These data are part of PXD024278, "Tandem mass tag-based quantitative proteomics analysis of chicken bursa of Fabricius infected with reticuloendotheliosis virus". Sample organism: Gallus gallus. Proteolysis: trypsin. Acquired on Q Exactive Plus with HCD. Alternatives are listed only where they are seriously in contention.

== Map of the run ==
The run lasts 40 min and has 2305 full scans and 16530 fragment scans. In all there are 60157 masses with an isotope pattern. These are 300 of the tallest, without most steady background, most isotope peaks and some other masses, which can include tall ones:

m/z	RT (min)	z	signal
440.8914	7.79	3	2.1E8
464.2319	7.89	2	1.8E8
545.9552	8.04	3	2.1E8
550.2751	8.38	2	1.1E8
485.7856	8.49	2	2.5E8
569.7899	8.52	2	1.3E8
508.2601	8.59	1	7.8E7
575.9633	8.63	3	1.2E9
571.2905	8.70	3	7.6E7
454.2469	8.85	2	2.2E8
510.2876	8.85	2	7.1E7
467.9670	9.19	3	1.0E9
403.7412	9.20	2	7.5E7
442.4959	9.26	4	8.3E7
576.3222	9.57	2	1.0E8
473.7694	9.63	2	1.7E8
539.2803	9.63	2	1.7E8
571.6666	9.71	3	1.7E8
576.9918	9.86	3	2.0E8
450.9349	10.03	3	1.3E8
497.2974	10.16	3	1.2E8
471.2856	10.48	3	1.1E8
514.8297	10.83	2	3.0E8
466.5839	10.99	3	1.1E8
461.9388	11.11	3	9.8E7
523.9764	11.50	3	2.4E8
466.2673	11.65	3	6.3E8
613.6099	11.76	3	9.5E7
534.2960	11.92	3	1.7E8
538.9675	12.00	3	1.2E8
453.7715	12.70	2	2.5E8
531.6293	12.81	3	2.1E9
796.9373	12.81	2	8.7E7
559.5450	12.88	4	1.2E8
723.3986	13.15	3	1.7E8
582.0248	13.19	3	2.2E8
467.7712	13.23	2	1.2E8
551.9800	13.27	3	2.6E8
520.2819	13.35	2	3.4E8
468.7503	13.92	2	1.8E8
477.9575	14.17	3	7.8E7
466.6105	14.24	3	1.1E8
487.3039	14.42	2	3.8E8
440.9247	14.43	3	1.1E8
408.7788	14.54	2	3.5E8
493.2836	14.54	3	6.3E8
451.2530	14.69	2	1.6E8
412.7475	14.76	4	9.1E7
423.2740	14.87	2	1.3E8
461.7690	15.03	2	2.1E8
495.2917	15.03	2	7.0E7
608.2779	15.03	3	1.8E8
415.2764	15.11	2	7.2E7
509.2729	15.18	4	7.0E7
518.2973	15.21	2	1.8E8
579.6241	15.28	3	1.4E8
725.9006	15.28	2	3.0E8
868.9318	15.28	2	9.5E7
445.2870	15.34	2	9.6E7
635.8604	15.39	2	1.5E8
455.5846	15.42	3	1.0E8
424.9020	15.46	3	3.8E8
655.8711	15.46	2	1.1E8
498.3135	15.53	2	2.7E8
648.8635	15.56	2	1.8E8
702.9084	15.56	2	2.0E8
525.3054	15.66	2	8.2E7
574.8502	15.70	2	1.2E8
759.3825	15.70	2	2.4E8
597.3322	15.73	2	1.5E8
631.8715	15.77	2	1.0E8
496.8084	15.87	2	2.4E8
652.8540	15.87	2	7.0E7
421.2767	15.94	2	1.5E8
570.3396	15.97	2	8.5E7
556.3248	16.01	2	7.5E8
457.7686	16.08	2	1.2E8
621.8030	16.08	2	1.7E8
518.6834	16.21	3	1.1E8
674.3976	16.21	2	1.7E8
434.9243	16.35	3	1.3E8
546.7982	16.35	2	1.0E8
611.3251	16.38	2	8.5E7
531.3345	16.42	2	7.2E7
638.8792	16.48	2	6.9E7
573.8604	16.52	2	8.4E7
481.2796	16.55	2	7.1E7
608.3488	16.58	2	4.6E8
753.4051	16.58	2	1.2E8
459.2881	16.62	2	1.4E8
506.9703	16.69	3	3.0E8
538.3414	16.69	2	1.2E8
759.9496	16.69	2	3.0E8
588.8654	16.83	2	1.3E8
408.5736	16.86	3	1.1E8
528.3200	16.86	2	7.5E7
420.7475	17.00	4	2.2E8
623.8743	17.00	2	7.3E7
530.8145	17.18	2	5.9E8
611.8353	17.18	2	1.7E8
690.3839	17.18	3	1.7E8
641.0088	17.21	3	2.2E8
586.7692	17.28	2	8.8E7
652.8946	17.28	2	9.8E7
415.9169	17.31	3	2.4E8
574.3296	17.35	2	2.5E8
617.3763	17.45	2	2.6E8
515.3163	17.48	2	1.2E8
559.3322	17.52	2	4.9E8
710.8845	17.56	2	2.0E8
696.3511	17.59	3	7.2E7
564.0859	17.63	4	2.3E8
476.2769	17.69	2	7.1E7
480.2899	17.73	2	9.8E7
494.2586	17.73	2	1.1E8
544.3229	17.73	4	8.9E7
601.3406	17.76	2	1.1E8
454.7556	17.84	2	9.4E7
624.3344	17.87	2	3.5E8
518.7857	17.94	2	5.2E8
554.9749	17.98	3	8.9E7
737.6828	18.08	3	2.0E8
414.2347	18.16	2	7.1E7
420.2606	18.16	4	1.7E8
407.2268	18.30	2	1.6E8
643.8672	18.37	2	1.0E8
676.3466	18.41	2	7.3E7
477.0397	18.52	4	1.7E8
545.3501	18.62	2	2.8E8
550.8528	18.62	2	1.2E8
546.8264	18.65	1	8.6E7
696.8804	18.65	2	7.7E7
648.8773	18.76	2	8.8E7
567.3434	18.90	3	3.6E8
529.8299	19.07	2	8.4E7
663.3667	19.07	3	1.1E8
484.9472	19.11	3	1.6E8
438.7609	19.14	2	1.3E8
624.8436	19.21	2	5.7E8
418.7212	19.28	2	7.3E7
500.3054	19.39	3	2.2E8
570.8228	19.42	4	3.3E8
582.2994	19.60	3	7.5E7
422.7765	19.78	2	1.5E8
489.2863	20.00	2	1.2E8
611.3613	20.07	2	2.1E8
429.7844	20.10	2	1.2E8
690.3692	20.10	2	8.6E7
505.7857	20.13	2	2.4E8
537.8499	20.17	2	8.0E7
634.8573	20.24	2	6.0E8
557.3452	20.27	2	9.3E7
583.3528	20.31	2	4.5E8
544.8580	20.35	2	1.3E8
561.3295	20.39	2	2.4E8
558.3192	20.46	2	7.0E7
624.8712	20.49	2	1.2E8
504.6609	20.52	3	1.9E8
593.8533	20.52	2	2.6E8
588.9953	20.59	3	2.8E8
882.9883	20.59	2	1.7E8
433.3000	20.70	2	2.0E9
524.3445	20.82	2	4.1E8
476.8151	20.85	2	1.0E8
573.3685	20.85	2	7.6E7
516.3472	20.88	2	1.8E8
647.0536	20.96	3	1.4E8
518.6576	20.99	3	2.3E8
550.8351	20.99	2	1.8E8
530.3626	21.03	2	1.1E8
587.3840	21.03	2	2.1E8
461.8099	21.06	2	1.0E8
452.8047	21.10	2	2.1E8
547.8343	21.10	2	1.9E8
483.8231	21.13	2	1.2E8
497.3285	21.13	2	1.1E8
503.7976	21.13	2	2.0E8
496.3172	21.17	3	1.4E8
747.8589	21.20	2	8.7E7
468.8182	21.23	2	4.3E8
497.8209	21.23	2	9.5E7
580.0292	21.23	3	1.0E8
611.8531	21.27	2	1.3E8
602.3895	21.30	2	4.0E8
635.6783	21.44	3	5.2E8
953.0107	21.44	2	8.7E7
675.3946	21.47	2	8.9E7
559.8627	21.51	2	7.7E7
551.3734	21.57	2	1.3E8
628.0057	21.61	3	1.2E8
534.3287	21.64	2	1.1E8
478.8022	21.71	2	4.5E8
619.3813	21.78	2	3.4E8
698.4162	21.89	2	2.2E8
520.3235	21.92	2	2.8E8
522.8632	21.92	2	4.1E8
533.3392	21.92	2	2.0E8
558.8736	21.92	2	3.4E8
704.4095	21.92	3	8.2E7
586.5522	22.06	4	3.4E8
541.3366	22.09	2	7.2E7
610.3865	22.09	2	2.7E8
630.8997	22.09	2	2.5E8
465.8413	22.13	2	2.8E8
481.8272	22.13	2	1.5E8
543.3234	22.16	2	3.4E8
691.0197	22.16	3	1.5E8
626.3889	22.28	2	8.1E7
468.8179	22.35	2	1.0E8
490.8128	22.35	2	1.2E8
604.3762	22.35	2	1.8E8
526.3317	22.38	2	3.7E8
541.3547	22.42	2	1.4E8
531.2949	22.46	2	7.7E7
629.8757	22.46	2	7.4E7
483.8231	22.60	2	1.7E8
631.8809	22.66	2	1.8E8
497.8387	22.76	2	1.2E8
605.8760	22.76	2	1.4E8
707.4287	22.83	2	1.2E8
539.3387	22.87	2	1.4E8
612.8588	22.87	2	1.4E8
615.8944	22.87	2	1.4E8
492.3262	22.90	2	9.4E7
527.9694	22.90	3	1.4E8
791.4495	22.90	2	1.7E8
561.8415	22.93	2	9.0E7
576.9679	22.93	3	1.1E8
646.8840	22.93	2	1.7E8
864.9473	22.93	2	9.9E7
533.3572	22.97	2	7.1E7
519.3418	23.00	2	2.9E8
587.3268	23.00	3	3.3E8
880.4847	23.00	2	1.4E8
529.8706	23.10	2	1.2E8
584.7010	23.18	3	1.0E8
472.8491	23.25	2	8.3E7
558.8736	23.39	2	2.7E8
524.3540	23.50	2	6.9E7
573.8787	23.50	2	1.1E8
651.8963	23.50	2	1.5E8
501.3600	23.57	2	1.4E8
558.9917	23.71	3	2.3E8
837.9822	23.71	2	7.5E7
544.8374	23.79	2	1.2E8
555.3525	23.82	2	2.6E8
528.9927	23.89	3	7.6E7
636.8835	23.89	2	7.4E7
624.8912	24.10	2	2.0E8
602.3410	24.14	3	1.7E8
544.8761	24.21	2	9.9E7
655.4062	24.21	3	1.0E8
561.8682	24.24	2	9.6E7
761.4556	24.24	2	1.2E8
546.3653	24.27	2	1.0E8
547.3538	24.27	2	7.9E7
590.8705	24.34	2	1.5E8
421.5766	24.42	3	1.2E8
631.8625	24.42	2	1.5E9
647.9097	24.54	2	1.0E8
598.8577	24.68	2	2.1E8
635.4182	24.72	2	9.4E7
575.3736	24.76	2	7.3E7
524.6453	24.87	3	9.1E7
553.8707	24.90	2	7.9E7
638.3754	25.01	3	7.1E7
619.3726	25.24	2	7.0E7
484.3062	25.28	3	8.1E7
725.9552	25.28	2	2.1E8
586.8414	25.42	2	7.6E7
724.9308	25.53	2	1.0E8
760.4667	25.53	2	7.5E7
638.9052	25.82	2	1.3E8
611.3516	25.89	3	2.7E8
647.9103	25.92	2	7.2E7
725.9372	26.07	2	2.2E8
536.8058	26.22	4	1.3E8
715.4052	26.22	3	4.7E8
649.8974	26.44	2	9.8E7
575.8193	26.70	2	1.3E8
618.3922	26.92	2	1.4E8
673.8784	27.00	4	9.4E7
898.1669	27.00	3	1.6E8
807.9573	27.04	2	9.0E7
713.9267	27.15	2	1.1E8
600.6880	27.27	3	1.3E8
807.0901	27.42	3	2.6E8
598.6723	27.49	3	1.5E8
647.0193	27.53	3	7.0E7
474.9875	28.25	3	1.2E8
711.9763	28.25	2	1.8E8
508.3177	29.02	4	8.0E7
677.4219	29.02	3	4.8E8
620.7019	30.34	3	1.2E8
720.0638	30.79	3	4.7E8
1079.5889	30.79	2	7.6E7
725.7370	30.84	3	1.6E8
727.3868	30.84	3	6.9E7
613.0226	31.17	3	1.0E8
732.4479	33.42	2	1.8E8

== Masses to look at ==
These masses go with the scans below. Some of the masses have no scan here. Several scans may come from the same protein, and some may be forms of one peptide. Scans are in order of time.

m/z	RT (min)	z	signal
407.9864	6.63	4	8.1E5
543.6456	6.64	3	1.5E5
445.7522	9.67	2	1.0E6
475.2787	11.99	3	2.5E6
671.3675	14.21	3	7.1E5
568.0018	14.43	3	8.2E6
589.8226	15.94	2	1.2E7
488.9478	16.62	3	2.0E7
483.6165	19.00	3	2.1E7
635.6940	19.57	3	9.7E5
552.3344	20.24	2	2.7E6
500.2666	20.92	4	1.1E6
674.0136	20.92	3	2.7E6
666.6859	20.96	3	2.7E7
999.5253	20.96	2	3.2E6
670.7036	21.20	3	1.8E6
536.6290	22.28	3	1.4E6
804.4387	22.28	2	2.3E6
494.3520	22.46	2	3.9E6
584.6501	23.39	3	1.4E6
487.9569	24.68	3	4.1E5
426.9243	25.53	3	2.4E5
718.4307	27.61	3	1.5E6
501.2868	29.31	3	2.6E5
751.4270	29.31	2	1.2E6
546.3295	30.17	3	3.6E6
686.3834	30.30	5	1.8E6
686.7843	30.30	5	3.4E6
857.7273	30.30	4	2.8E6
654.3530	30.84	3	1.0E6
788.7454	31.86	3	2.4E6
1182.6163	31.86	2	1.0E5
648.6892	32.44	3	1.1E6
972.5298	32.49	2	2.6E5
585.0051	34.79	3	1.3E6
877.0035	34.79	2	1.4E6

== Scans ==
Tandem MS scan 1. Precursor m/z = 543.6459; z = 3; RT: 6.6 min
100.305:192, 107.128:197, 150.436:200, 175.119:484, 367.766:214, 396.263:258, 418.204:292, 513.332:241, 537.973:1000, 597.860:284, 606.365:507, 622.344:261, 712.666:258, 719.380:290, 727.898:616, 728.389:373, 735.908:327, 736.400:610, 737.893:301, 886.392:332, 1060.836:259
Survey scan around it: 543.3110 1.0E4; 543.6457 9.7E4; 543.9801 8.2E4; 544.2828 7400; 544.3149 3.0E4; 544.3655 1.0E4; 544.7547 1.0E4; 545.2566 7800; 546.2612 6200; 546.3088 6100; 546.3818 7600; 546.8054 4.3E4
Ranking: {"(tmt)-RK(tmt)PGQADNER": "high, 99%"}
Protein: Midasin (MDN1, A0A8V0XG49)
Fragment assignments:
m/z 537.97: prec-NH3+++
m/z 727.90: b9++
m/z 606.37: b7++
m/z 175.12: y1
m/z 886.39: y8
m/z 418.20: y3
m/z 597.86: b7-NH3++
m/z 513.33: b5++

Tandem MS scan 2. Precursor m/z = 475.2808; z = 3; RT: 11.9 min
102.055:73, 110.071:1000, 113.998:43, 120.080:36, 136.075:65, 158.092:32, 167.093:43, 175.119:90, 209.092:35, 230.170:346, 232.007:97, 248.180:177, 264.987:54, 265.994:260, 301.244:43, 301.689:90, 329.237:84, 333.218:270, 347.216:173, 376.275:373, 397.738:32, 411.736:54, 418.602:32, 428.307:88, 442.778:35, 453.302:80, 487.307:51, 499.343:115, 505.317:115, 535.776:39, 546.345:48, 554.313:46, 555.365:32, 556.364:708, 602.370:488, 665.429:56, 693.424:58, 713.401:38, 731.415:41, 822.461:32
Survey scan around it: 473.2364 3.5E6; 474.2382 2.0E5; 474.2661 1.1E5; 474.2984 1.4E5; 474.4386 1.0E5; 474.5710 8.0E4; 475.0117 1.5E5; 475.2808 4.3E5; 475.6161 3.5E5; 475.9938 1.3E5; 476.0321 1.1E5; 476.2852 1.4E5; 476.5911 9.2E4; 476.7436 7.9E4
Ranking: {"(tmt)-VVAGHEPEK(tmt)": "high, 99%"}
Protein: TRAF3-interacting protein 1 (TRAF3IP1, A0A8V0YQR1)
Fragment assignments:
m/z 110.07: immonium H
m/z 556.36: b4
m/z 602.37: y3
m/z 376.28: y1
m/z 230.17: tag ion
m/z 347.22: b5++
m/z 505.32: y2
m/z 499.34: b3
m/z 301.69: y3++
m/z 428.31: b2
m/z 329.24: b1
m/z 102.06: immonium E
m/z 693.42: b5
m/z 665.43: a5
m/z 411.74: b6++
m/z 487.31: y2-H2O
m/z 301.24: a1
m/z 731.42: y4
m/z 713.40: y4-H2O
m/z 822.46: b6

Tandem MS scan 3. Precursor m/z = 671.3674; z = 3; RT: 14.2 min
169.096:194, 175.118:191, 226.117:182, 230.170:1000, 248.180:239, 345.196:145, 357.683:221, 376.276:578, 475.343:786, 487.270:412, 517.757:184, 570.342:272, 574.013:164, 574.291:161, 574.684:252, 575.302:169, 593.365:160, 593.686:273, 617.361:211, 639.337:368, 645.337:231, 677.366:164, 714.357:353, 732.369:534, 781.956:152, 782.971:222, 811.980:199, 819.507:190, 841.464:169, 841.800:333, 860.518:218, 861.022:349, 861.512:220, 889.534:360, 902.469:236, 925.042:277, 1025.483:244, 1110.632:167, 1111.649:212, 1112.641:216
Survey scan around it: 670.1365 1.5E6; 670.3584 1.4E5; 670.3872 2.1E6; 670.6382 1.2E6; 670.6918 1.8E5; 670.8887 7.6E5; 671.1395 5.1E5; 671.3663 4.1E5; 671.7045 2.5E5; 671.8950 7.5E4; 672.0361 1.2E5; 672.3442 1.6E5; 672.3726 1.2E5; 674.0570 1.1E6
Ranking: {"(tmt)-TSTASSSSSPAGSTVVK(tmt)": "fairly high, 90%"}
Protein: Nuclear factor related to kappa-B-binding protein (NFRKB, A0A8V0ZSK7)
Fragment assignments:
m/z 230.17: tag ion
m/z 475.34: y2
m/z 376.28: y1
m/z 1025.48: b9
m/z 819.51: y6
m/z 677.37: b5

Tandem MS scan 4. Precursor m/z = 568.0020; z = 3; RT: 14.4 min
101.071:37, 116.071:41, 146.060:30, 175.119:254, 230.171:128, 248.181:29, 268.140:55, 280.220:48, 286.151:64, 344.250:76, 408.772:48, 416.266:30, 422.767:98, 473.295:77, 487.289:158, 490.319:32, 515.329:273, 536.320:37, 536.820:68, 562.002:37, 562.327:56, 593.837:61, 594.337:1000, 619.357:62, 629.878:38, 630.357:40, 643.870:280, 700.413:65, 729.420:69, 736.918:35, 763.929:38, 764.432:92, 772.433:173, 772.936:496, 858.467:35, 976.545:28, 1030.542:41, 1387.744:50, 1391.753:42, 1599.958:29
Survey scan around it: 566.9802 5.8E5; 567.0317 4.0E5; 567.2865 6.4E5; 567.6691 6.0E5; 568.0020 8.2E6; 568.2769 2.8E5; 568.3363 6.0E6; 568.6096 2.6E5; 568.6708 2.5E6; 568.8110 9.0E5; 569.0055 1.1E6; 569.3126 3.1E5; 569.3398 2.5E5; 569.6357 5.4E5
Ranking: {"(tmt)-K(tmt)QEEVDVIQR": "high, 99%"}
Protein: Midasin (MDN1, A0A8V0XG49)
Fragment assignments:
m/z 594.34: b6++
m/z 643.87: b7++
m/z 515.33: y4
m/z 175.12: y1
m/z 487.29: b4++
m/z 230.17: tag ion
m/z 422.77: b3++
m/z 729.42: y6
m/z 536.82: b5++
m/z 700.41: b8++
m/z 286.15: y2-NH3
m/z 562.33: prec-NH3+++
m/z 630.36: y5
m/z 562.00: prec-H2O+++
m/z 101.07: immonium Q
m/z 858.47: y7
m/z 416.27: y3

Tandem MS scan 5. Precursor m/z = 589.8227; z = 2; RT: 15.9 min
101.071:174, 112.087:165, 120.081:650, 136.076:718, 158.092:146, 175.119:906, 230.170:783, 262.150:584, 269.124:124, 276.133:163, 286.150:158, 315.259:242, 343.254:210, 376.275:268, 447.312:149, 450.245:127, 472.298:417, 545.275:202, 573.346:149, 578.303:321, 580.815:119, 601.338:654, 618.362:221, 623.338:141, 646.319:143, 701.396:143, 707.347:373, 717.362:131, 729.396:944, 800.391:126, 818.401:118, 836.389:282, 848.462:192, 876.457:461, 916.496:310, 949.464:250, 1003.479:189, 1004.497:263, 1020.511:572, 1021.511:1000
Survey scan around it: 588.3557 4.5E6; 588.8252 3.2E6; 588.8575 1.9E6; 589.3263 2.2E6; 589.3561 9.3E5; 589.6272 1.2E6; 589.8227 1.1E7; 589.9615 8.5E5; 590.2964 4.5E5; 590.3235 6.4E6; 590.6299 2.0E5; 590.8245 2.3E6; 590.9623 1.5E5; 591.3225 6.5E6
Ranking: {"(tmt)-LEEQFQR": "high, 99%"}
Protein: U3 small nucleolar RNA-associated protein 18 homolog (UTP18, A0A8V1AGS5)
Fragment assignments:
m/z 729.40: b4
m/z 175.12: y1
m/z 230.17: tag ion
m/z 601.34: b3
m/z 120.08: immonium F
m/z 876.46: b5
m/z 472.30: b2
m/z 707.35: y5
m/z 578.30: y4
m/z 836.39: y6
m/z 315.26: a1
m/z 343.25: b1
m/z 101.07: immonium Q
m/z 112.09: immonium R-NH3
m/z 276.13: internal QF
m/z 286.15: y2-NH3
m/z 573.35: a3
m/z 158.09: y1-NH3
m/z 450.25: y3
m/z 580.82: prec-H2O++

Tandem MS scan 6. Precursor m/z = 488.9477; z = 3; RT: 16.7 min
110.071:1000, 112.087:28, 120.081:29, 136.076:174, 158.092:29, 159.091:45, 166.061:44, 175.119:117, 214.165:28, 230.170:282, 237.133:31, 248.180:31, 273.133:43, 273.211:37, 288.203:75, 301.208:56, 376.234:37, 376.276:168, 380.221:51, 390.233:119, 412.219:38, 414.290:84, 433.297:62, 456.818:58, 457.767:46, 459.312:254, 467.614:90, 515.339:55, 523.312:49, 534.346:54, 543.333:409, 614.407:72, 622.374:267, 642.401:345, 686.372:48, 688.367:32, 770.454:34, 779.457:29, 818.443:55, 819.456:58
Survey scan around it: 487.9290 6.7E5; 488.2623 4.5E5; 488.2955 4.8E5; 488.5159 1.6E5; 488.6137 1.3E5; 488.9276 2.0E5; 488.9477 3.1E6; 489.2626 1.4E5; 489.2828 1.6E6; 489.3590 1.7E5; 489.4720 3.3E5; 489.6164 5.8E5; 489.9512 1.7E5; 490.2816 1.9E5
Ranking: {"(tmt)-ALEVHYM(ox)K(tmt)": "high, 99%"}
Protein: Lysosomal Pro-X carboxypeptidase (PRCP, A0A1D5PVG8)
Fragment assignments:
m/z 110.07: immonium H
m/z 543.33: b3
m/z 642.40: b4
m/z 230.17: tag ion
m/z 622.37: y3-CH4SO
m/z 459.31: y2-CH4SO
m/z 136.08: immonium Y
m/z 376.28: y1
m/z 390.23: b5++
m/z 467.61: prec-CH4SO+++
m/z 414.29: b2
m/z 614.41: a4
m/z 301.21: b1
m/z 515.34: a3
m/z 380.22: y4-CH4SO++
m/z 523.31: y2
m/z 686.37: y3
m/z 412.22: y4++
m/z 273.21: a1
m/z 237.13: internal VH
m/z 779.46: b5

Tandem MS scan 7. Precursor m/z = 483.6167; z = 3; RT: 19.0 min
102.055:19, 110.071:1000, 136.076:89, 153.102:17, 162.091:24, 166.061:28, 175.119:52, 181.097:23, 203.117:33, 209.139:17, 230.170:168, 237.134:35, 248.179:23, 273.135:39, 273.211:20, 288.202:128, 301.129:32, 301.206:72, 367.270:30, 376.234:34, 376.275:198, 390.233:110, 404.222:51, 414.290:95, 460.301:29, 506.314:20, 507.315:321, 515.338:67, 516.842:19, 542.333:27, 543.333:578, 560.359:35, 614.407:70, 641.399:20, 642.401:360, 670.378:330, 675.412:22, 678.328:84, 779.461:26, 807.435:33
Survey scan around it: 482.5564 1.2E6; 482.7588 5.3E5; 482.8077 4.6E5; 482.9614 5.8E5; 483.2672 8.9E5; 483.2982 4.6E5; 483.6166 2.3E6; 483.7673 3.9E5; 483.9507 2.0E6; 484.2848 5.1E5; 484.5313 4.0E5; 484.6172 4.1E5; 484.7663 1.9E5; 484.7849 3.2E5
Compared with scan 6, this peptide measures about 15.99 Da lighter. The peaks in common include scan 6's b1, b2, b3, b4, b5, b5++ and y1. Shifted by that mass, divided by the ion's charge: that scan's y2 to 507.32, y3 to 670.38, y4++ to 404.22.
Ranking: {"(tmt)-ALEVHYMK(tmt)": "high, 99%"}
Protein: Lysosomal Pro-X carboxypeptidase (PRCP, A0A1D5PVG8)
Fragment assignments:
m/z 110.07: immonium H
m/z 543.33: b3
m/z 642.40: b4
m/z 670.38: y3
m/z 507.32: y2
m/z 376.28: y1
m/z 230.17: tag ion
m/z 390.23: b5++
m/z 414.29: b2
m/z 136.08: immonium Y
m/z 301.21: b1
m/z 614.41: a4
m/z 515.34: a3
m/z 404.22: y4++
m/z 273.14: internal HY-CO
m/z 237.13: internal VH
m/z 807.44: y4
m/z 301.13: internal HY
m/z 779.46: b5
m/z 273.21: a1
m/z 102.06: immonium E
m/z 209.14: internal VH-CO

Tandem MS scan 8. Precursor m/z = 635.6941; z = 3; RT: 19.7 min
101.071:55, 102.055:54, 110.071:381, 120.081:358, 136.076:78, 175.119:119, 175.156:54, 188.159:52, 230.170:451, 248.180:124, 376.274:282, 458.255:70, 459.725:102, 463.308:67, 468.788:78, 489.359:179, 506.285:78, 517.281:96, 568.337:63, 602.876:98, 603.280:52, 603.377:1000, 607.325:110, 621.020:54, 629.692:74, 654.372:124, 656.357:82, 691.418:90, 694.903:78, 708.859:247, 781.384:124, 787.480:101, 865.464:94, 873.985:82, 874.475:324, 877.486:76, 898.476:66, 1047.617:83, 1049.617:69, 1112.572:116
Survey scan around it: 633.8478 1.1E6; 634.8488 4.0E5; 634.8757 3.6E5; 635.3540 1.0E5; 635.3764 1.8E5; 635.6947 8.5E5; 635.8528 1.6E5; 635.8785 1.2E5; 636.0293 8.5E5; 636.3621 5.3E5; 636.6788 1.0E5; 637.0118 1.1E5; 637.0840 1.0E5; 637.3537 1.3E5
Ranking: {"(tmt)-TADRIELGESDLK(tmt)": "high, 99%"}
Protein: Nuclear factor related to kappa-B-binding protein (NFRKB, A0A8V0ZSK7)
Fragment assignments:
m/z 230.17: tag ion
m/z 376.27: y1
m/z 708.86: b11++
m/z 489.36: y2
m/z 517.28: b3
m/z 691.42: y4
m/z 656.36: b4-NH3
m/z 506.29: b7-NH3++
m/z 694.90: y10++
m/z 877.49: y6
m/z 629.69: prec-H2O+++
m/z 458.26: b6++
m/z 898.48: b6-NH3
m/z 102.06: immonium E

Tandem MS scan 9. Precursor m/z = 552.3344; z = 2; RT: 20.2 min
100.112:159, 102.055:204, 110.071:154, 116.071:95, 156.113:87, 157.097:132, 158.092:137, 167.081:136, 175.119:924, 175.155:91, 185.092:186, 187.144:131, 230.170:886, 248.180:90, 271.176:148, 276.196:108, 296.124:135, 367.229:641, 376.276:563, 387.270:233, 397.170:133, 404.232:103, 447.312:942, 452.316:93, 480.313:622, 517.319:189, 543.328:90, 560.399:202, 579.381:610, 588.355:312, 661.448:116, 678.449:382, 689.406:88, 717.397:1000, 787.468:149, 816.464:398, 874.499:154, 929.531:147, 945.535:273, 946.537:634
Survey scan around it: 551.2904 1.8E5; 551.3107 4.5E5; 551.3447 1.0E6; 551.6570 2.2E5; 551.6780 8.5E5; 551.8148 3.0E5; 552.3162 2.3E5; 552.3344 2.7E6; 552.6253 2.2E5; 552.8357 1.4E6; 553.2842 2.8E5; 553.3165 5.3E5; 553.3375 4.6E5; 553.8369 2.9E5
Ranking: {"(tmt)-SSLAEVIR": "high, 99%"}
Protein: Centrosomal protein 131 (CEP131, A0A8V1ADG7)
Fragment assignments:
m/z 717.40: b5
m/z 175.12: y1
m/z 230.17: tag ion
m/z 816.46: b6
m/z 588.36: b4
m/z 387.27: y3
m/z 102.06: immonium E
m/z 517.32: b3
m/z 787.47: y7
m/z 271.18: y2-NH3
m/z 158.09: y1-NH3
m/z 404.23: b2
m/z 543.33: prec-H2O++
m/z 689.41: a5
Likely also present: (tmt)-HIVVPSETIAK(tmt)/3 at m/z 551.34, with y1 376.28, y2 447.31, b2 480.31, y3 560.40, b3 579.38, y4 661.45, b4 678.45

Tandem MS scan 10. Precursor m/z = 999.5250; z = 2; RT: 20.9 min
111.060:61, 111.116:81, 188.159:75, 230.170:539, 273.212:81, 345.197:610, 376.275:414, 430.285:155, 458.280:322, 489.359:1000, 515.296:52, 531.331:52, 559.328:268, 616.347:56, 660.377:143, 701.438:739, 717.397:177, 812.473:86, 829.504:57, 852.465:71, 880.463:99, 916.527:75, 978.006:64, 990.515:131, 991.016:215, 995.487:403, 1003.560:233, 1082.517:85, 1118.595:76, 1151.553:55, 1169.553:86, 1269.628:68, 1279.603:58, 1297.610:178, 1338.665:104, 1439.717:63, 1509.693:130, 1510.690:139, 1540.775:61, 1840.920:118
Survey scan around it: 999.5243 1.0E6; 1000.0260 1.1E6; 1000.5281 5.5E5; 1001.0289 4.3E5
Ranking: {"(tmt)-DLTTGYDSSQPDLK(tmt)": "high, 99%"}
Protein: Phosphoglucomutase-2 (RCJMB04_33e1, Q5ZHU2)
Fragment assignments:
m/z 489.36: y2
m/z 701.44: y4
m/z 345.20: b1
m/z 230.17: tag ion
m/z 376.28: y1
m/z 995.49: b7
m/z 458.28: b2
m/z 559.33: b3
m/z 1003.56: y7
m/z 991.02: prec-NH3++
m/z 1297.61: b10
m/z 717.40: b5
m/z 430.29: a2
m/z 660.38: b4
m/z 1510.69: b12 M+1
m/z 990.52: prec-H2O++
m/z 1509.69: b12
m/z 1338.67: y10
m/z 880.46: b6
m/z 812.47: y5-NH3
m/z 1169.55: b9
m/z 1082.52: b8
m/z 1118.60: y8
m/z 916.53: y6
m/z 852.47: a6
m/z 1439.72: y11
m/z 1540.78: y12
m/z 1279.60: b10-H2O
m/z 829.50: y5
m/z 1151.55: b9-H2O
m/z 531.33: a3

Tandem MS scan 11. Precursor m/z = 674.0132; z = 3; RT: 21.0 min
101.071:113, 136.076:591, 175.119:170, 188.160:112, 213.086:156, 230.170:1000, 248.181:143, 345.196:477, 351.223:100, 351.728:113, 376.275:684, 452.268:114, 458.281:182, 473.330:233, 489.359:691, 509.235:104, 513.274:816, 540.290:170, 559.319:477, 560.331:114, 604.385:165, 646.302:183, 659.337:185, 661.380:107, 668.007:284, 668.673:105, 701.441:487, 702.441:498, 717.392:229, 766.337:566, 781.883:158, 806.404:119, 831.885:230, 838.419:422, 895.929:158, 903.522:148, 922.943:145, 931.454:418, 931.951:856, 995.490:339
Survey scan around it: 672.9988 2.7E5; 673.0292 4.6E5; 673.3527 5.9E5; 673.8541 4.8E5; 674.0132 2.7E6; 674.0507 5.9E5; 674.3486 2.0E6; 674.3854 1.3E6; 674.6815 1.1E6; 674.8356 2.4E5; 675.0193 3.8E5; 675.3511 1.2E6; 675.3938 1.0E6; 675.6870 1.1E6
Ranking: unknown

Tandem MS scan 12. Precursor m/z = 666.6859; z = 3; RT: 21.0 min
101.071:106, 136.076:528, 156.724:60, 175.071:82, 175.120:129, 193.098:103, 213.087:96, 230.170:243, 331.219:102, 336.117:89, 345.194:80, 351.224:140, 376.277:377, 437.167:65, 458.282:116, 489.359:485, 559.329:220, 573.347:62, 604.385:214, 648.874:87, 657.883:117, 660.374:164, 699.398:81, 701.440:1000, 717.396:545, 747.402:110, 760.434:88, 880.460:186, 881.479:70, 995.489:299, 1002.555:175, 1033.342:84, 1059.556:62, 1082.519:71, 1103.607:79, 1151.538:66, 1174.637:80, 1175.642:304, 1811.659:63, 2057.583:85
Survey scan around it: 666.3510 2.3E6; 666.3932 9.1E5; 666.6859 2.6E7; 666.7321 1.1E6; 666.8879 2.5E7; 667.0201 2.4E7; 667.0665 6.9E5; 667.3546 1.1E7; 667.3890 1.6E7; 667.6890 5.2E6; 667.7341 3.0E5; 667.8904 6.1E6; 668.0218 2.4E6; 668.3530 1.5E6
The same neutral mass as scan 10, at another charge and at about the same time. The peaks in common include scan 10's b4, b5, b6, b7, b8, y1, y2 and y4.
Ranking: {"(tmt)-DLTTGYDSSQPDLK(tmt)": "high, 99%"}
Protein: Phosphoglucomutase-2 (RCJMB04_33e1, Q5ZHU2)
Fragment assignments:
m/z 701.44: y4
m/z 717.40: b5
m/z 136.08: immonium Y
m/z 489.36: y2
m/z 376.28: y1
m/z 995.49: b7
m/z 230.17: tag ion
m/z 559.33: b3
m/z 604.39: y3
m/z 880.46: b6
m/z 660.37: b4
m/z 351.22: y4++
m/z 458.28: b2
m/z 101.07: immonium Q
m/z 213.09: internal PD
m/z 336.12: internal GYD
m/z 175.07: internal SS
m/z 345.19: b1
m/z 1082.52: b8
m/z 1151.54: b9-H2O
m/z 437.17: internal TGYD

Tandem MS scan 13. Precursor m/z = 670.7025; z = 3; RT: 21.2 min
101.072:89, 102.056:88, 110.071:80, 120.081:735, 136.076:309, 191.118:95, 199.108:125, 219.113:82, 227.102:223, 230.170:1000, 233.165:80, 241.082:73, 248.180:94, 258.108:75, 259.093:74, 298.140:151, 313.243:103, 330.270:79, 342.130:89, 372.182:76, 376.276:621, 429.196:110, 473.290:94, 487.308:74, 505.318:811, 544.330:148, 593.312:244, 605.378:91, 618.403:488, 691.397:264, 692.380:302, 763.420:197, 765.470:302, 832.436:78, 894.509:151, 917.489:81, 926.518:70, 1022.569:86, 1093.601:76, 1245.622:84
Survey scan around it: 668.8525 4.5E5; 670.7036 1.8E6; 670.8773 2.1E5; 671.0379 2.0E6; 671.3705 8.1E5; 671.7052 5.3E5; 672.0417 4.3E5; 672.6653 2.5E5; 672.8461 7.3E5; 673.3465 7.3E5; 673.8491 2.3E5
Ranking: {"FADK(tmt)PEAGAEFIEK(tmt)": "high, 99%"}
Protein: Hydroxyacyl-coenzyme A dehydrogenase, mitochondrial (HADH, A0A8V0XIM8)
Fragment assignments:
m/z 230.17: tag ion
m/z 505.32: y2
m/z 120.08: immonium F
m/z 376.28: y1
m/z 618.40: y3
m/z 765.47: y4
m/z 691.40: b4
m/z 227.10: internal PE
m/z 298.14: internal PEA
m/z 894.51: y5
m/z 544.33: internal ADK(tmt)
m/z 199.11: internal PE-CO
m/z 191.12: a2
m/z 473.29: internal DK(tmt)
m/z 102.06: immonium E
m/z 1022.57: y7
m/z 1245.62: b10
m/z 219.11: b2
m/z 917.49: b6
m/z 1093.60: y8
m/z 258.11: internal EAG
m/z 487.31: y2-H2O

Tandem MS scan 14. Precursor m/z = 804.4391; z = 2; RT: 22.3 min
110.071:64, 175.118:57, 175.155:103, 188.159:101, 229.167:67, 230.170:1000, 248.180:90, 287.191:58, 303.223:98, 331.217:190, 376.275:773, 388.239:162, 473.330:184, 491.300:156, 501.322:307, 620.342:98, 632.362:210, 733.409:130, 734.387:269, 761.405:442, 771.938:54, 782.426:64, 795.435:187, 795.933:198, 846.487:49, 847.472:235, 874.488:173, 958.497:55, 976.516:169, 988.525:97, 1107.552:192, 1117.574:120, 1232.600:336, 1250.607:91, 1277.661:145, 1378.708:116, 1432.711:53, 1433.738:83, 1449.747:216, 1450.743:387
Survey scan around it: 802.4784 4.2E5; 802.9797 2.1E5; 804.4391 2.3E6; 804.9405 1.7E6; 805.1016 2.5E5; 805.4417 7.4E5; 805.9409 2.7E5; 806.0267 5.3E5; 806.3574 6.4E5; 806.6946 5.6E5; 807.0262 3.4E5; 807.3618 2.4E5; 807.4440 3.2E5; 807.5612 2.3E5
Ranking: {"(tmt)-TGLMEINEDK(tmt)": "high, 99%"}
Protein: Sjogren syndrome antigen B (SSB, A0A8V0ZTE2)
Fragment assignments:
m/z 230.17: tag ion
m/z 376.28: y1
m/z 761.41: b5
m/z 1232.60: b9
m/z 501.32: b3
m/z 734.39: y4
m/z 847.47: y5
m/z 632.36: b4
m/z 795.93: prec-H2O++ M+1
m/z 1107.55: y7
m/z 331.22: b1
m/z 795.44: prec-H2O++
m/z 473.33: a3
m/z 874.49: b6
m/z 976.52: y6
m/z 388.24: b2
m/z 491.30: y2
m/z 1277.66: y9
m/z 733.41: a5
m/z 1117.57: b8
m/z 620.34: y3
m/z 303.22: a1
m/z 988.53: b7
m/z 958.50: y6-H2O

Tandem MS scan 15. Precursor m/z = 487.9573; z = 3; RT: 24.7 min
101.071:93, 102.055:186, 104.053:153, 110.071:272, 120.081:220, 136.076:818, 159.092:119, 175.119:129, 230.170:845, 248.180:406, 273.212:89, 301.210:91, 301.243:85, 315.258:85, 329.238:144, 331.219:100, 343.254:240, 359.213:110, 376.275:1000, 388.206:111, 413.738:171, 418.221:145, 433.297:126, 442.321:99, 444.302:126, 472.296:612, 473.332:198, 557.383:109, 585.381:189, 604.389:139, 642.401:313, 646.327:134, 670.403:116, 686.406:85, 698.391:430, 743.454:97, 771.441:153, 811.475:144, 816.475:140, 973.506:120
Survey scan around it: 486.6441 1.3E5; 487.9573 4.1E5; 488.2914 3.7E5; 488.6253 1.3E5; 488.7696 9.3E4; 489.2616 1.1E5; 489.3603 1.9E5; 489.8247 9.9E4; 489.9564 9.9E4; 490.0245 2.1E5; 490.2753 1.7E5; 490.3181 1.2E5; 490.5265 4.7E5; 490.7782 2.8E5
Ranking: {"(tmt)-IELGESDLK(tmt)": "high, 98%"}
Protein: Nuclear factor related to kappa-B-binding protein (NFRKB, A0A8V0ZSK7)
Fragment assignments:
m/z 376.28: y1
m/z 230.17: tag ion
m/z 472.30: b2
m/z 642.40: b4
m/z 343.25: b1
m/z 585.38: b3
m/z 102.06: immonium E
m/z 771.44: b5
m/z 604.39: y3
m/z 444.30: a2
m/z 973.51: b7
m/z 557.38: a3
m/z 743.45: a5
m/z 315.26: a1

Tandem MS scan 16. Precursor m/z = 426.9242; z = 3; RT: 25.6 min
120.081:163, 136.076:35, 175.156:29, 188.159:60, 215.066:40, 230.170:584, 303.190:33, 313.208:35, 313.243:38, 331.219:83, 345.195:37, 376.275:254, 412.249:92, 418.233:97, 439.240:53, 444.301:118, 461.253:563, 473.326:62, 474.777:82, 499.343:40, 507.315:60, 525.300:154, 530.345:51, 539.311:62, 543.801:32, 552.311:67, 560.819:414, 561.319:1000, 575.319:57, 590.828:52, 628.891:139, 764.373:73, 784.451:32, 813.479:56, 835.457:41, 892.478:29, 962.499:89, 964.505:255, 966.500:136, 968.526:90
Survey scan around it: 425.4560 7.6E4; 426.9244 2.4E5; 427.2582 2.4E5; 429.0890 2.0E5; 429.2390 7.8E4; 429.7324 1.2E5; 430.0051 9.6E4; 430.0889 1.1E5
Ranking: no confident match

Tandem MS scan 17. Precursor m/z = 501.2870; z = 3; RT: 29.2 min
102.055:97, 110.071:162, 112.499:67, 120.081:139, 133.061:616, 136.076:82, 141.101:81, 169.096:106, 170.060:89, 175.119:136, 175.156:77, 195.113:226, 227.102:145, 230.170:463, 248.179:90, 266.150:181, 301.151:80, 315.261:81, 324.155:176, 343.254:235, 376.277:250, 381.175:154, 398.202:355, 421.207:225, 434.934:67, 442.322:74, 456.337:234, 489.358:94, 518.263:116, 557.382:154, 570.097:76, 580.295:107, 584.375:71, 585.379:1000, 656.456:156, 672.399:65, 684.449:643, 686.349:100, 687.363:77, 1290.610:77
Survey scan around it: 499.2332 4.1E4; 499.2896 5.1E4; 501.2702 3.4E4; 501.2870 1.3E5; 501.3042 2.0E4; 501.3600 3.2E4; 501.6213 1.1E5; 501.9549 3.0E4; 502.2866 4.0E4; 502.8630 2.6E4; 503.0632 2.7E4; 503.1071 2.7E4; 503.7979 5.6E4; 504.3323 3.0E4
Ranking: {"(tmt)-LIEVPPPEPPAN": "high, 99%"}
Protein: selenide, water dikinase (SEPHS3, A0A8V0WZI3)
Fragment assignments:
m/z 585.38: b3
m/z 684.45: b4
m/z 133.06: y1
m/z 230.17: tag ion
m/z 398.20: y4
m/z 343.25: b1
m/z 456.34: b2
m/z 195.11: internal PP
m/z 421.21: internal PPPE
m/z 266.15: internal PPA
m/z 324.16: internal PPE
m/z 656.46: a4
m/z 381.18: y4-NH3
m/z 557.38: a3
m/z 227.10: internal PE
m/z 518.26: internal PPPEP
m/z 169.10: internal PA
m/z 102.06: immonium E
m/z 141.10: internal PA-CO
m/z 315.26: a1
m/z 301.15: y3

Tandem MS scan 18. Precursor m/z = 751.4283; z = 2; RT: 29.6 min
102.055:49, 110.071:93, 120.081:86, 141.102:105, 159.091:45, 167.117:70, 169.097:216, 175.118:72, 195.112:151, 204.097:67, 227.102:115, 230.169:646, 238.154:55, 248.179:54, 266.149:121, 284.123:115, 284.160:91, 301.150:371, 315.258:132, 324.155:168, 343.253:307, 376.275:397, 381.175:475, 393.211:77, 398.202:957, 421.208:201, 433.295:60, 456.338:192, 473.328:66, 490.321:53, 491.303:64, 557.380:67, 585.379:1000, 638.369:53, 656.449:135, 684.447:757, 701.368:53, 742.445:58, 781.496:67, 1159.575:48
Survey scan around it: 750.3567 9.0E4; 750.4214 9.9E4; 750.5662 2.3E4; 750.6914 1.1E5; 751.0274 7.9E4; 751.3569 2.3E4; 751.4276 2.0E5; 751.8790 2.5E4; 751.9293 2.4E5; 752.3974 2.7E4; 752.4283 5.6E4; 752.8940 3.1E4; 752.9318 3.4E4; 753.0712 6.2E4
Same neutral mass as scan 17, at another charge and at about the same time. Recurring here: that scan's b1, b2, b3, b4, y3 and y4.
Ranking: {"(tmt)-LIEVPPPEPPAN": "high, 99%"}
Protein: selenide, water dikinase (SEPHS3, A0A8V0WZI3)
Fragment assignments:
m/z 585.38: b3
m/z 398.20: y4
m/z 684.45: b4
m/z 230.17: tag ion
m/z 381.18: y4-NH3
m/z 301.15: y3
m/z 343.25: b1
m/z 169.10: internal PA
m/z 421.21: internal PPPE
m/z 456.34: b2
m/z 324.16: internal PPE
m/z 195.11: internal PP
m/z 656.45: a4
m/z 315.26: a1
m/z 266.15: internal PPA
m/z 284.12: y3-NH3
m/z 227.10: internal PE
m/z 141.10: internal PA-CO
m/z 167.12: internal PP-CO
m/z 557.38: a3
m/z 204.10: y2
m/z 781.50: b5
m/z 102.06: immonium E

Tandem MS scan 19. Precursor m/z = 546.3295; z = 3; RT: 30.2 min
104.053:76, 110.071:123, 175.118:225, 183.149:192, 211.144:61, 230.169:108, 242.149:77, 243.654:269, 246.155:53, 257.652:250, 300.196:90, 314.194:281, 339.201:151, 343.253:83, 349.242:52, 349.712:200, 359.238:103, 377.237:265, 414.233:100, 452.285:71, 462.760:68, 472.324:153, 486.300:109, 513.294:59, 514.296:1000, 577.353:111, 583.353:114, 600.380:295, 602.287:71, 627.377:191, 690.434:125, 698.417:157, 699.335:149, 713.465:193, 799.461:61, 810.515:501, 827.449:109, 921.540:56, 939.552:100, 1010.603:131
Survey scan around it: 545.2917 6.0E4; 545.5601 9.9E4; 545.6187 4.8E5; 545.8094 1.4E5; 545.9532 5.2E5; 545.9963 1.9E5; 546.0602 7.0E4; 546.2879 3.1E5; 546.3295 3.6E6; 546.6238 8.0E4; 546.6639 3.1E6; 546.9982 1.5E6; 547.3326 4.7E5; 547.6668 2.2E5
Ranking: {"(tmt)-FHLAEPLQLLAR": "high, 99%"}
Protein: Midasin (MDN1, A0A8V0XG49)
Fragment assignments:
m/z 514.30: b2
m/z 810.52: y7
m/z 600.38: y5
m/z 314.19: b3++
m/z 377.24: b1
m/z 257.65: b2++
m/z 175.12: y1
m/z 349.71: b4++
m/z 713.47: y6
m/z 183.15: internal PL-CO
m/z 627.38: b3
m/z 698.42: b4
m/z 472.32: y4
m/z 339.20: internal PLQ
m/z 1010.60: y9
m/z 110.07: immonium H
m/z 583.35: y5-NH3
m/z 486.30: a2
m/z 230.17: tag ion
m/z 359.24: y3
m/z 939.55: y8
m/z 414.23: b5++
m/z 242.15: internal LQ
m/z 452.29: internal PLQL
m/z 462.76: b6++
m/z 211.14: internal PL
m/z 921.54: y8-H2O
m/z 246.16: y2
m/z 349.24: a1

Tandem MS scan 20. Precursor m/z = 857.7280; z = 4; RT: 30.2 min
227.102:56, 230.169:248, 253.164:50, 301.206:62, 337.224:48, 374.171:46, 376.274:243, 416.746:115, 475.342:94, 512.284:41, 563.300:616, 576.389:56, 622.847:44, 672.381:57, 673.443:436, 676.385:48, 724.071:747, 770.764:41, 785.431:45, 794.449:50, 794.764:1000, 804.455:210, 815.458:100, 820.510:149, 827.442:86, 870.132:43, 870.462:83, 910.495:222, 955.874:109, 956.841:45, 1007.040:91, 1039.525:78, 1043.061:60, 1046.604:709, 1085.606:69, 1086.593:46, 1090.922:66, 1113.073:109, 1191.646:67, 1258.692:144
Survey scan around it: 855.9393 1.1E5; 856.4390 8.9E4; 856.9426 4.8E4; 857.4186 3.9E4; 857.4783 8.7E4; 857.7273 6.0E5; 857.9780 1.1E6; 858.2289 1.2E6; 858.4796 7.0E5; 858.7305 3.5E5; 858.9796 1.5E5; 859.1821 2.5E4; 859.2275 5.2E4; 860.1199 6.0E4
Ranking: {"(tmt)-AFDLRPPFAVPEQK(tmt)DPDPEFPTVK(tmt)": "high, 99%"}
Protein: Phosphoglucomutase-2 (RCJMB04_33e1, Q5ZHU2)
Fragment assignments:
m/z 794.76: b17+++
m/z 724.07: b15+++
m/z 1046.60: y7
m/z 563.30: b3
m/z 673.44: y4
m/z 230.17: tag ion
m/z 376.27: y1
m/z 820.51: y5
m/z 1258.69: y9
m/z 416.75: b5++
m/z 815.46: b5-NH3
m/z 475.34: y2
m/z 827.44: internal PEQK(tmt)D
m/z 870.46: b19+++ M+1
m/z 1085.61: b15++
m/z 1191.65: b17++
m/z 301.21: b1
m/z 1043.06: y14++
m/z 672.38: b10++
m/z 576.39: y3
m/z 227.10: internal PE
m/z 676.39: b4
m/z 337.22: y4++
m/z 374.17: internal PEF
m/z 785.43: b12++
m/z 622.85: b9++
m/z 870.13: b19+++
m/z 512.28: internal PPFAV

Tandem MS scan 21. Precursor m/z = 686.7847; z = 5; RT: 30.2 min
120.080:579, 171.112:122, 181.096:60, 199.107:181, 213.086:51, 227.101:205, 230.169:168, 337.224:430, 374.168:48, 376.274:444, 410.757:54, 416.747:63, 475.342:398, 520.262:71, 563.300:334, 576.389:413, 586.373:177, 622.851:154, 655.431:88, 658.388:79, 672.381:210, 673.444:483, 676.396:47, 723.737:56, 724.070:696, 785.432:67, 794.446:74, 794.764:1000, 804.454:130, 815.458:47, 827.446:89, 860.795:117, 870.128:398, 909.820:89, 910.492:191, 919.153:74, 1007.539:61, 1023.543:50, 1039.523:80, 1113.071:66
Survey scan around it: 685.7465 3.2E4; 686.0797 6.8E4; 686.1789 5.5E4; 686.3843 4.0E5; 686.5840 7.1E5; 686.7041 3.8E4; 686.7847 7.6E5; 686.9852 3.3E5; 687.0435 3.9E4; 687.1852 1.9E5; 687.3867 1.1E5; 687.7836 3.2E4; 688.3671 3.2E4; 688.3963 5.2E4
Ranking: {"(tmt)-AFDLRPPFAVPEQK(tmt)DPDPEFPTVK(tmt) isolated at M+2": "high, 99%"}
Protein: Phosphoglucomutase-2 (RCJMB04_33e1, Q5ZHU2)
Fragment assignments:
m/z 794.76: b17+++
m/z 724.07: b15+++
m/z 120.08: immonium F
m/z 673.44: y4
m/z 376.27: y1
m/z 337.22: y4++
m/z 576.39: y3
m/z 870.13: b19+++
m/z 475.34: y2
m/z 563.30: b3
m/z 672.38: b10++
m/z 227.10: internal PE
m/z 199.11: internal PT
m/z 230.17: tag ion
m/z 622.85: b9++
m/z 171.11: internal AV
m/z 827.45: internal PEQK(tmt)D
m/z 655.43: y4-H2O
m/z 919.15: b20+++
m/z 785.43: b12++
m/z 416.75: b5++
m/z 181.10: internal PT-H2O
m/z 410.76: y5++
m/z 213.09: internal DP
m/z 374.17: internal PEF
m/z 815.46: b5-NH3

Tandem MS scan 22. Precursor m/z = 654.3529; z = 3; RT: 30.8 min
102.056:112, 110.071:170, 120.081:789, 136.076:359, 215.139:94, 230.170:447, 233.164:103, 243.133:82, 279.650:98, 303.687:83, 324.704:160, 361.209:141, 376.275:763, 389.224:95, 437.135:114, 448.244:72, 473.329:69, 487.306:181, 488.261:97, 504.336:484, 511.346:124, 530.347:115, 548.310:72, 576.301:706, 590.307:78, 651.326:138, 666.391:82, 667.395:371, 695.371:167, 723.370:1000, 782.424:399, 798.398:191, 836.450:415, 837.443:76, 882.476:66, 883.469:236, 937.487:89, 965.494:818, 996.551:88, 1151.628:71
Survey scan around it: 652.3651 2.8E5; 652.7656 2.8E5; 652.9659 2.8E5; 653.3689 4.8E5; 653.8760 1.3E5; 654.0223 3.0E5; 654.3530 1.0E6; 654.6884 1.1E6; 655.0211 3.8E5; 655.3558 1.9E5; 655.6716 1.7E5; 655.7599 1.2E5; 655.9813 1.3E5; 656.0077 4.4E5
Ranking: {"(tmt)-MSQFLELTDYQK(tmt)": "high, 99%"}
Protein: Midasin (MDN1, A0A8V0XG49)
Fragment assignments:
m/z 723.37: b4
m/z 965.49: b6
m/z 120.08: immonium F
m/z 376.28: y1
m/z 576.30: b3
m/z 504.34: y2
m/z 230.17: tag ion
m/z 836.45: b5
m/z 782.42: y4
m/z 667.40: y3
m/z 136.08: immonium Y
m/z 883.47: y5
m/z 487.31: y2-NH3
m/z 695.37: a4
m/z 361.21: b1
m/z 102.06: immonium E
m/z 215.14: internal LT
m/z 996.55: y6
m/z 243.13: internal LE
m/z 548.31: a3
m/z 448.24: b2

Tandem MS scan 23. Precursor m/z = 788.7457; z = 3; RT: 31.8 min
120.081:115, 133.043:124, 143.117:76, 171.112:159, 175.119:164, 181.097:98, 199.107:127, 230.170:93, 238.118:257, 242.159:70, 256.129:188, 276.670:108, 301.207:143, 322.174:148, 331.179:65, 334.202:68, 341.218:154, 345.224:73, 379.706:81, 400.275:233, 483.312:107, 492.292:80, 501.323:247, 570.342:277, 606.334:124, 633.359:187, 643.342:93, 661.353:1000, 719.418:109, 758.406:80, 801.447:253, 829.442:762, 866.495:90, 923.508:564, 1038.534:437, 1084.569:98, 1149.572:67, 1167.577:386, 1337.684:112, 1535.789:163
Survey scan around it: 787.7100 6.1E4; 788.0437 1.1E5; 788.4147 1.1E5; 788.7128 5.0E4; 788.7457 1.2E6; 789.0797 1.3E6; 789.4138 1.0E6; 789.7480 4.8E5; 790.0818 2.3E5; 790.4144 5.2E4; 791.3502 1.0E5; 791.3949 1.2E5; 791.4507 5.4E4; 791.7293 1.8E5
Ranking: {"(tmt)-AVTC(cam)PAPTGIEN(deam)GFLNFAVR": "high, 99%"}
Protein: Beta-2-glycoprotein 1 (APOH, A0A8V1AKW2)
Fragment assignments:
m/z 661.35: b4
m/z 829.44: b6
m/z 923.51: y8
m/z 1038.53: y9
m/z 1167.58: y10
m/z 238.12: internal PTG-H2O
m/z 801.45: a6
m/z 501.32: b3
m/z 400.28: b2
m/z 256.13: internal PTG
m/z 633.36: a4
m/z 175.12: y1
m/z 1535.79: y14
m/z 171.11: internal GI
m/z 301.21: b1
m/z 199.11: internal PT
m/z 133.04: immonium C(cam)
m/z 606.33: y5
m/z 120.08: immonium F
m/z 1337.68: y12
m/z 719.42: y6
m/z 483.31: b3-H2O
m/z 1084.57: b9
m/z 181.10: internal PT-H2O
m/z 230.17: tag ion
m/z 643.34: b4-H2O
m/z 866.50: y7
m/z 492.29: y4
m/z 758.41: b5
m/z 143.12: internal GI-CO
m/z 345.22: y3
m/z 1149.57: y10-H2O

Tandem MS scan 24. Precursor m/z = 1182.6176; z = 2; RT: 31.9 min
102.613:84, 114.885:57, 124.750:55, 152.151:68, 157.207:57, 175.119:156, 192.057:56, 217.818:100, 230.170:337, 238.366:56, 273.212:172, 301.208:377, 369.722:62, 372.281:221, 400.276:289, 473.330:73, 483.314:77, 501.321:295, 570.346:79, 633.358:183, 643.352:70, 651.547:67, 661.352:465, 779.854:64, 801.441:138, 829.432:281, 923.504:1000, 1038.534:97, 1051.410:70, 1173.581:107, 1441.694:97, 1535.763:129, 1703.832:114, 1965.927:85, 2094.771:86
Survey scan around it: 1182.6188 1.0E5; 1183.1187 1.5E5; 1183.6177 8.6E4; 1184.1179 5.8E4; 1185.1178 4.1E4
Same neutral mass as scan 23, at another charge and at about the same time. The peaks in common include that scan's b2, b3, b4, b6, y1, y8, y9 and y14.
Ranking: {"(tmt)-AVTC(cam)PAPTGIEN(deam)GFLNFAVR": "fairly high, 90%"}
Protein: Beta-2-glycoprotein 1 (APOH, A0A8V1AKW2)
Fragment assignments:
m/z 923.50: y8
m/z 661.35: b4
m/z 301.21: b1
m/z 230.17: tag ion
m/z 501.32: b3
m/z 400.28: b2
m/z 829.43: b6
m/z 372.28: a2
m/z 633.36: a4
m/z 273.21: a1
m/z 175.12: y1
m/z 801.44: a6
m/z 1535.76: y14
m/z 1441.69: b12
m/z 1038.53: y9
m/z 483.31: b3-H2O
m/z 473.33: a3
m/z 643.35: b4-H2O

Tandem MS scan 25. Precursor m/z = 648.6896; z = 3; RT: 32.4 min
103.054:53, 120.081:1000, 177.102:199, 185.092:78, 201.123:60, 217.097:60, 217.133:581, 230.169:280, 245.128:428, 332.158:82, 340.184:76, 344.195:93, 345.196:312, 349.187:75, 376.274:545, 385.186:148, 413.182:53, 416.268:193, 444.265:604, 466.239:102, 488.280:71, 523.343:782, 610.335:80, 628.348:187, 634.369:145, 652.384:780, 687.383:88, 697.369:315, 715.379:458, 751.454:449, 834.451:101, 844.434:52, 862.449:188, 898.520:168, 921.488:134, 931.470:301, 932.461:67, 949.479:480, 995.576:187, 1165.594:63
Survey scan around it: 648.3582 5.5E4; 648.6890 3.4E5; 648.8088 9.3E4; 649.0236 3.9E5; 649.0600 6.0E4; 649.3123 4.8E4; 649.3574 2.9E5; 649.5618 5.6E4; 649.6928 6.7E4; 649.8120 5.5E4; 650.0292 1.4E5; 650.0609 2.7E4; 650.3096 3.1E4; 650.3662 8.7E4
Ranking: {"(tmt)-DVPSSFSPFVEFK(tmt)": "high, 99%"}
Protein: Nuclear factor related to kappa-B-binding protein (NFRKB, A0A8V0ZSK7)
Fragment assignments:
m/z 120.08: immonium F
m/z 523.34: y2
m/z 652.38: y3
m/z 444.27: b2
m/z 217.13: internal PF-CO
m/z 376.27: y1
m/z 949.48: b7
m/z 715.38: b5
m/z 751.45: y4
m/z 245.13: internal PF
m/z 697.37: b5-H2O
m/z 345.20: b1
m/z 931.47: b7-H2O
m/z 230.17: tag ion
m/z 416.27: a2
m/z 862.45: b6
m/z 628.35: b4
m/z 995.58: y6
m/z 898.52: y5
m/z 634.37: y3-H2O
m/z 921.49: a7
m/z 834.45: a6
m/z 344.20: internal PFV
m/z 687.38: a5
m/z 332.16: internal FSP
m/z 610.34: b4-H2O
m/z 185.09: internal PS
m/z 844.43: b6-H2O

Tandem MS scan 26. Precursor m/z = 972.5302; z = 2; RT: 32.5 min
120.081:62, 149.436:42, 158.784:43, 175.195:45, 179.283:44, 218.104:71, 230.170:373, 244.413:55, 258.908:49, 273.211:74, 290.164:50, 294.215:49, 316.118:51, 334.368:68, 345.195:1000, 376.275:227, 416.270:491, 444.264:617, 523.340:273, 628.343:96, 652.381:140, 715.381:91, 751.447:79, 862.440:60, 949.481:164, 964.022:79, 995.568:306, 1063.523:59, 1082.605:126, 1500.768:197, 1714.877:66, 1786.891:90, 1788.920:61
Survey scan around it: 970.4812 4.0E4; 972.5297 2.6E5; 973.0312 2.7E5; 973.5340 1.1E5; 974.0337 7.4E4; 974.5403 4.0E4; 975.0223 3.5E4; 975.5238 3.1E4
Same neutral mass as scan 25, in a different charge state and at about the same time. The peaks in common include scan 25's b5, b6, b7, y1, y2, y3, y4 and y6.
Ranking: {"(tmt)-DVPSSFSPFVEFK(tmt)": "high, 99%"}
Protein: Nuclear factor related to kappa-B-binding protein (NFRKB, A0A8V0ZSK7)
Fragment assignments:
m/z 345.20: b1
m/z 444.26: b2
m/z 416.27: a2
m/z 230.17: tag ion
m/z 995.57: y6
m/z 523.34: y2
m/z 376.28: y1
m/z 1500.77: y11
m/z 949.48: b7
m/z 652.38: y3
m/z 1082.61: y7
m/z 628.34: b4
m/z 715.38: b5
m/z 964.02: prec-NH3++
m/z 751.45: y4
m/z 120.08: immonium F
m/z 862.44: b6

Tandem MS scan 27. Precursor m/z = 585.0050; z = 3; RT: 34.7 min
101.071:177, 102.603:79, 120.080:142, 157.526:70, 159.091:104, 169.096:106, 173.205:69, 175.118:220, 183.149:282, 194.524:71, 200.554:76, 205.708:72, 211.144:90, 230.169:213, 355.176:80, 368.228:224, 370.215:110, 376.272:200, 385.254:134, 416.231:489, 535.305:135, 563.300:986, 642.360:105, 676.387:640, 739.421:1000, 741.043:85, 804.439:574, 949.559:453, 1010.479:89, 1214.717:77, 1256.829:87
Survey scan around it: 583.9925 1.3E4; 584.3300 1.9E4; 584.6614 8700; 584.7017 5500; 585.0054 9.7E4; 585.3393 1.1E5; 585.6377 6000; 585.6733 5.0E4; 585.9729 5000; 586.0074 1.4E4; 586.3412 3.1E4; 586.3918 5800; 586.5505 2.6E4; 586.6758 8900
Ranking: {"(tmt)-ADFLQPLPAWPIR": "high, 99%"}
Protein: Lysosomal Pro-X carboxypeptidase (PRCP, A0A1D5PVG8)
Fragment assignments:
m/z 739.42: y6
m/z 563.30: b3
m/z 676.39: b4
m/z 804.44: b5
m/z 416.23: b2
m/z 949.56: y8
m/z 183.15: internal PL-CO
m/z 368.23: y3-NH3
m/z 175.12: y1
m/z 230.17: tag ion
m/z 101.07: immonium Q
m/z 120.08: immonium F
m/z 535.31: a3
m/z 385.25: y3
m/z 370.22: y6++
m/z 169.10: internal PA
m/z 159.09: immonium W
m/z 211.14: internal PL
m/z 355.18: internal PAW

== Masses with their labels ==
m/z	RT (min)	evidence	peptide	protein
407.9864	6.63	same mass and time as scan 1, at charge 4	(tmt)-RK(tmt)PGQADNER	MDN1
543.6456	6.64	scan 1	(tmt)-RK(tmt)PGQADNER	MDN1
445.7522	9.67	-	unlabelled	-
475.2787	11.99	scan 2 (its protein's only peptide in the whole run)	(tmt)-VVAGHEPEK(tmt)	TRAF3IP1 (rests on one peptide)
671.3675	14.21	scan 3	(tmt)-TSTASSSSSPAGSTVVK(tmt)	NFRKB
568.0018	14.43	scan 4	(tmt)-K(tmt)QEEVDVIQR	MDN1
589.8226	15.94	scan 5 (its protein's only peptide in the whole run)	(tmt)-LEEQFQR	UTP18 (rests on one peptide)
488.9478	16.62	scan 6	(tmt)-ALEVHYM(ox)K(tmt)	PRCP
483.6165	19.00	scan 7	(tmt)-ALEVHYMK(tmt)	PRCP
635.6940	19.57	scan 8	(tmt)-TADRIELGESDLK(tmt)	NFRKB
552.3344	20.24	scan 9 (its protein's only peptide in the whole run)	(tmt)-SSLAEVIR	CEP131 (rests on one peptide)
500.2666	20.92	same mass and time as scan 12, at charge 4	(tmt)-DLTTGYDSSQPDLK(tmt)	Phosphoglucomutase-2 (Q5ZHU2)
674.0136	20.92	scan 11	unlabelled	-
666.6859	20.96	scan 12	(tmt)-DLTTGYDSSQPDLK(tmt)	Phosphoglucomutase-2 (Q5ZHU2)
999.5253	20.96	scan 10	(tmt)-DLTTGYDSSQPDLK(tmt)	Phosphoglucomutase-2 (Q5ZHU2)
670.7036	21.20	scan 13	FADK(tmt)PEAGAEFIEK(tmt)	HADH
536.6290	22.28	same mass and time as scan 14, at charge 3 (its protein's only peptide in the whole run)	(tmt)-TGLMEINEDK(tmt)	SSB (rests on one peptide)
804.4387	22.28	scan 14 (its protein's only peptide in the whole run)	(tmt)-TGLMEINEDK(tmt)	SSB (rests on one peptide)
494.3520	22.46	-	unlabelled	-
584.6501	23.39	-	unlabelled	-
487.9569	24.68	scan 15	(tmt)-IELGESDLK(tmt)	NFRKB
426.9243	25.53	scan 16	unlabelled	-
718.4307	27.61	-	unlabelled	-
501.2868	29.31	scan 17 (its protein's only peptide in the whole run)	(tmt)-LIEVPPPEPPAN	SEPHS3 (rests on one peptide)
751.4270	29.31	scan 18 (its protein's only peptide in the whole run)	(tmt)-LIEVPPPEPPAN	SEPHS3 (rests on one peptide)
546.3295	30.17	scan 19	(tmt)-FHLAEPLQLLAR	MDN1
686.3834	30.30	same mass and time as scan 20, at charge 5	(tmt)-AFDLRPPFAVPEQK(tmt)DPDPEFPTVK(tmt)	Phosphoglucomutase-2 (Q5ZHU2)
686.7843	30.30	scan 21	(tmt)-AFDLRPPFAVPEQK(tmt)DPDPEFPTVK(tmt) isolated at M+2	Phosphoglucomutase-2 (Q5ZHU2)
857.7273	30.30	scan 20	(tmt)-AFDLRPPFAVPEQK(tmt)DPDPEFPTVK(tmt)	Phosphoglucomutase-2 (Q5ZHU2)
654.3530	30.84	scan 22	(tmt)-MSQFLELTDYQK(tmt)	MDN1
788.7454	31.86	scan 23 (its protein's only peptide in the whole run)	(tmt)-AVTC(cam)PAPTGIEN(deam)GFLNFAVR	APOH (rests on one peptide)
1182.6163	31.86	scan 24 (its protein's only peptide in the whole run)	(tmt)-AVTC(cam)PAPTGIEN(deam)GFLNFAVR	APOH (rests on one peptide)
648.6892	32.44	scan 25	(tmt)-DVPSSFSPFVEFK(tmt)	NFRKB
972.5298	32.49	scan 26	(tmt)-DVPSSFSPFVEFK(tmt)	NFRKB
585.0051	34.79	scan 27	(tmt)-ADFLQPLPAWPIR	PRCP
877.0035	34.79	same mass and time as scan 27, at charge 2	(tmt)-ADFLQPLPAWPIR	PRCP

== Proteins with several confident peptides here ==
- Scans 1, 4, 19 and 22: 4 peptides of Midasin (MDN1, A0A8V0XG49). These scans cover residues 6-17, 1302-1311, 1665-1676 and 5082-5091 of its 5575 residues.
- Scans 3, 8, 15, 25 and 26: 4 peptides of Nuclear factor related to kappa-B-binding protein (NFRKB, A0A8V0ZSK7). These scans cover residues 246-258, 440-452 and 1032-1048 of its 1308 residues.
- Scans 6, 7 and 27: 2 peptides of Lysosomal Pro-X carboxypeptidase (PRCP, A0A1D5PVG8). These scans cover residues 286-298 and 466-473 of its 483 residues.
- Scans 10, 12, 20 and 21: 2 peptides of Phosphoglucomutase-2 (RCJMB04_33e1, Q5ZHU2). These scans cover residues 266-289 and 517-530 of its 609 residues.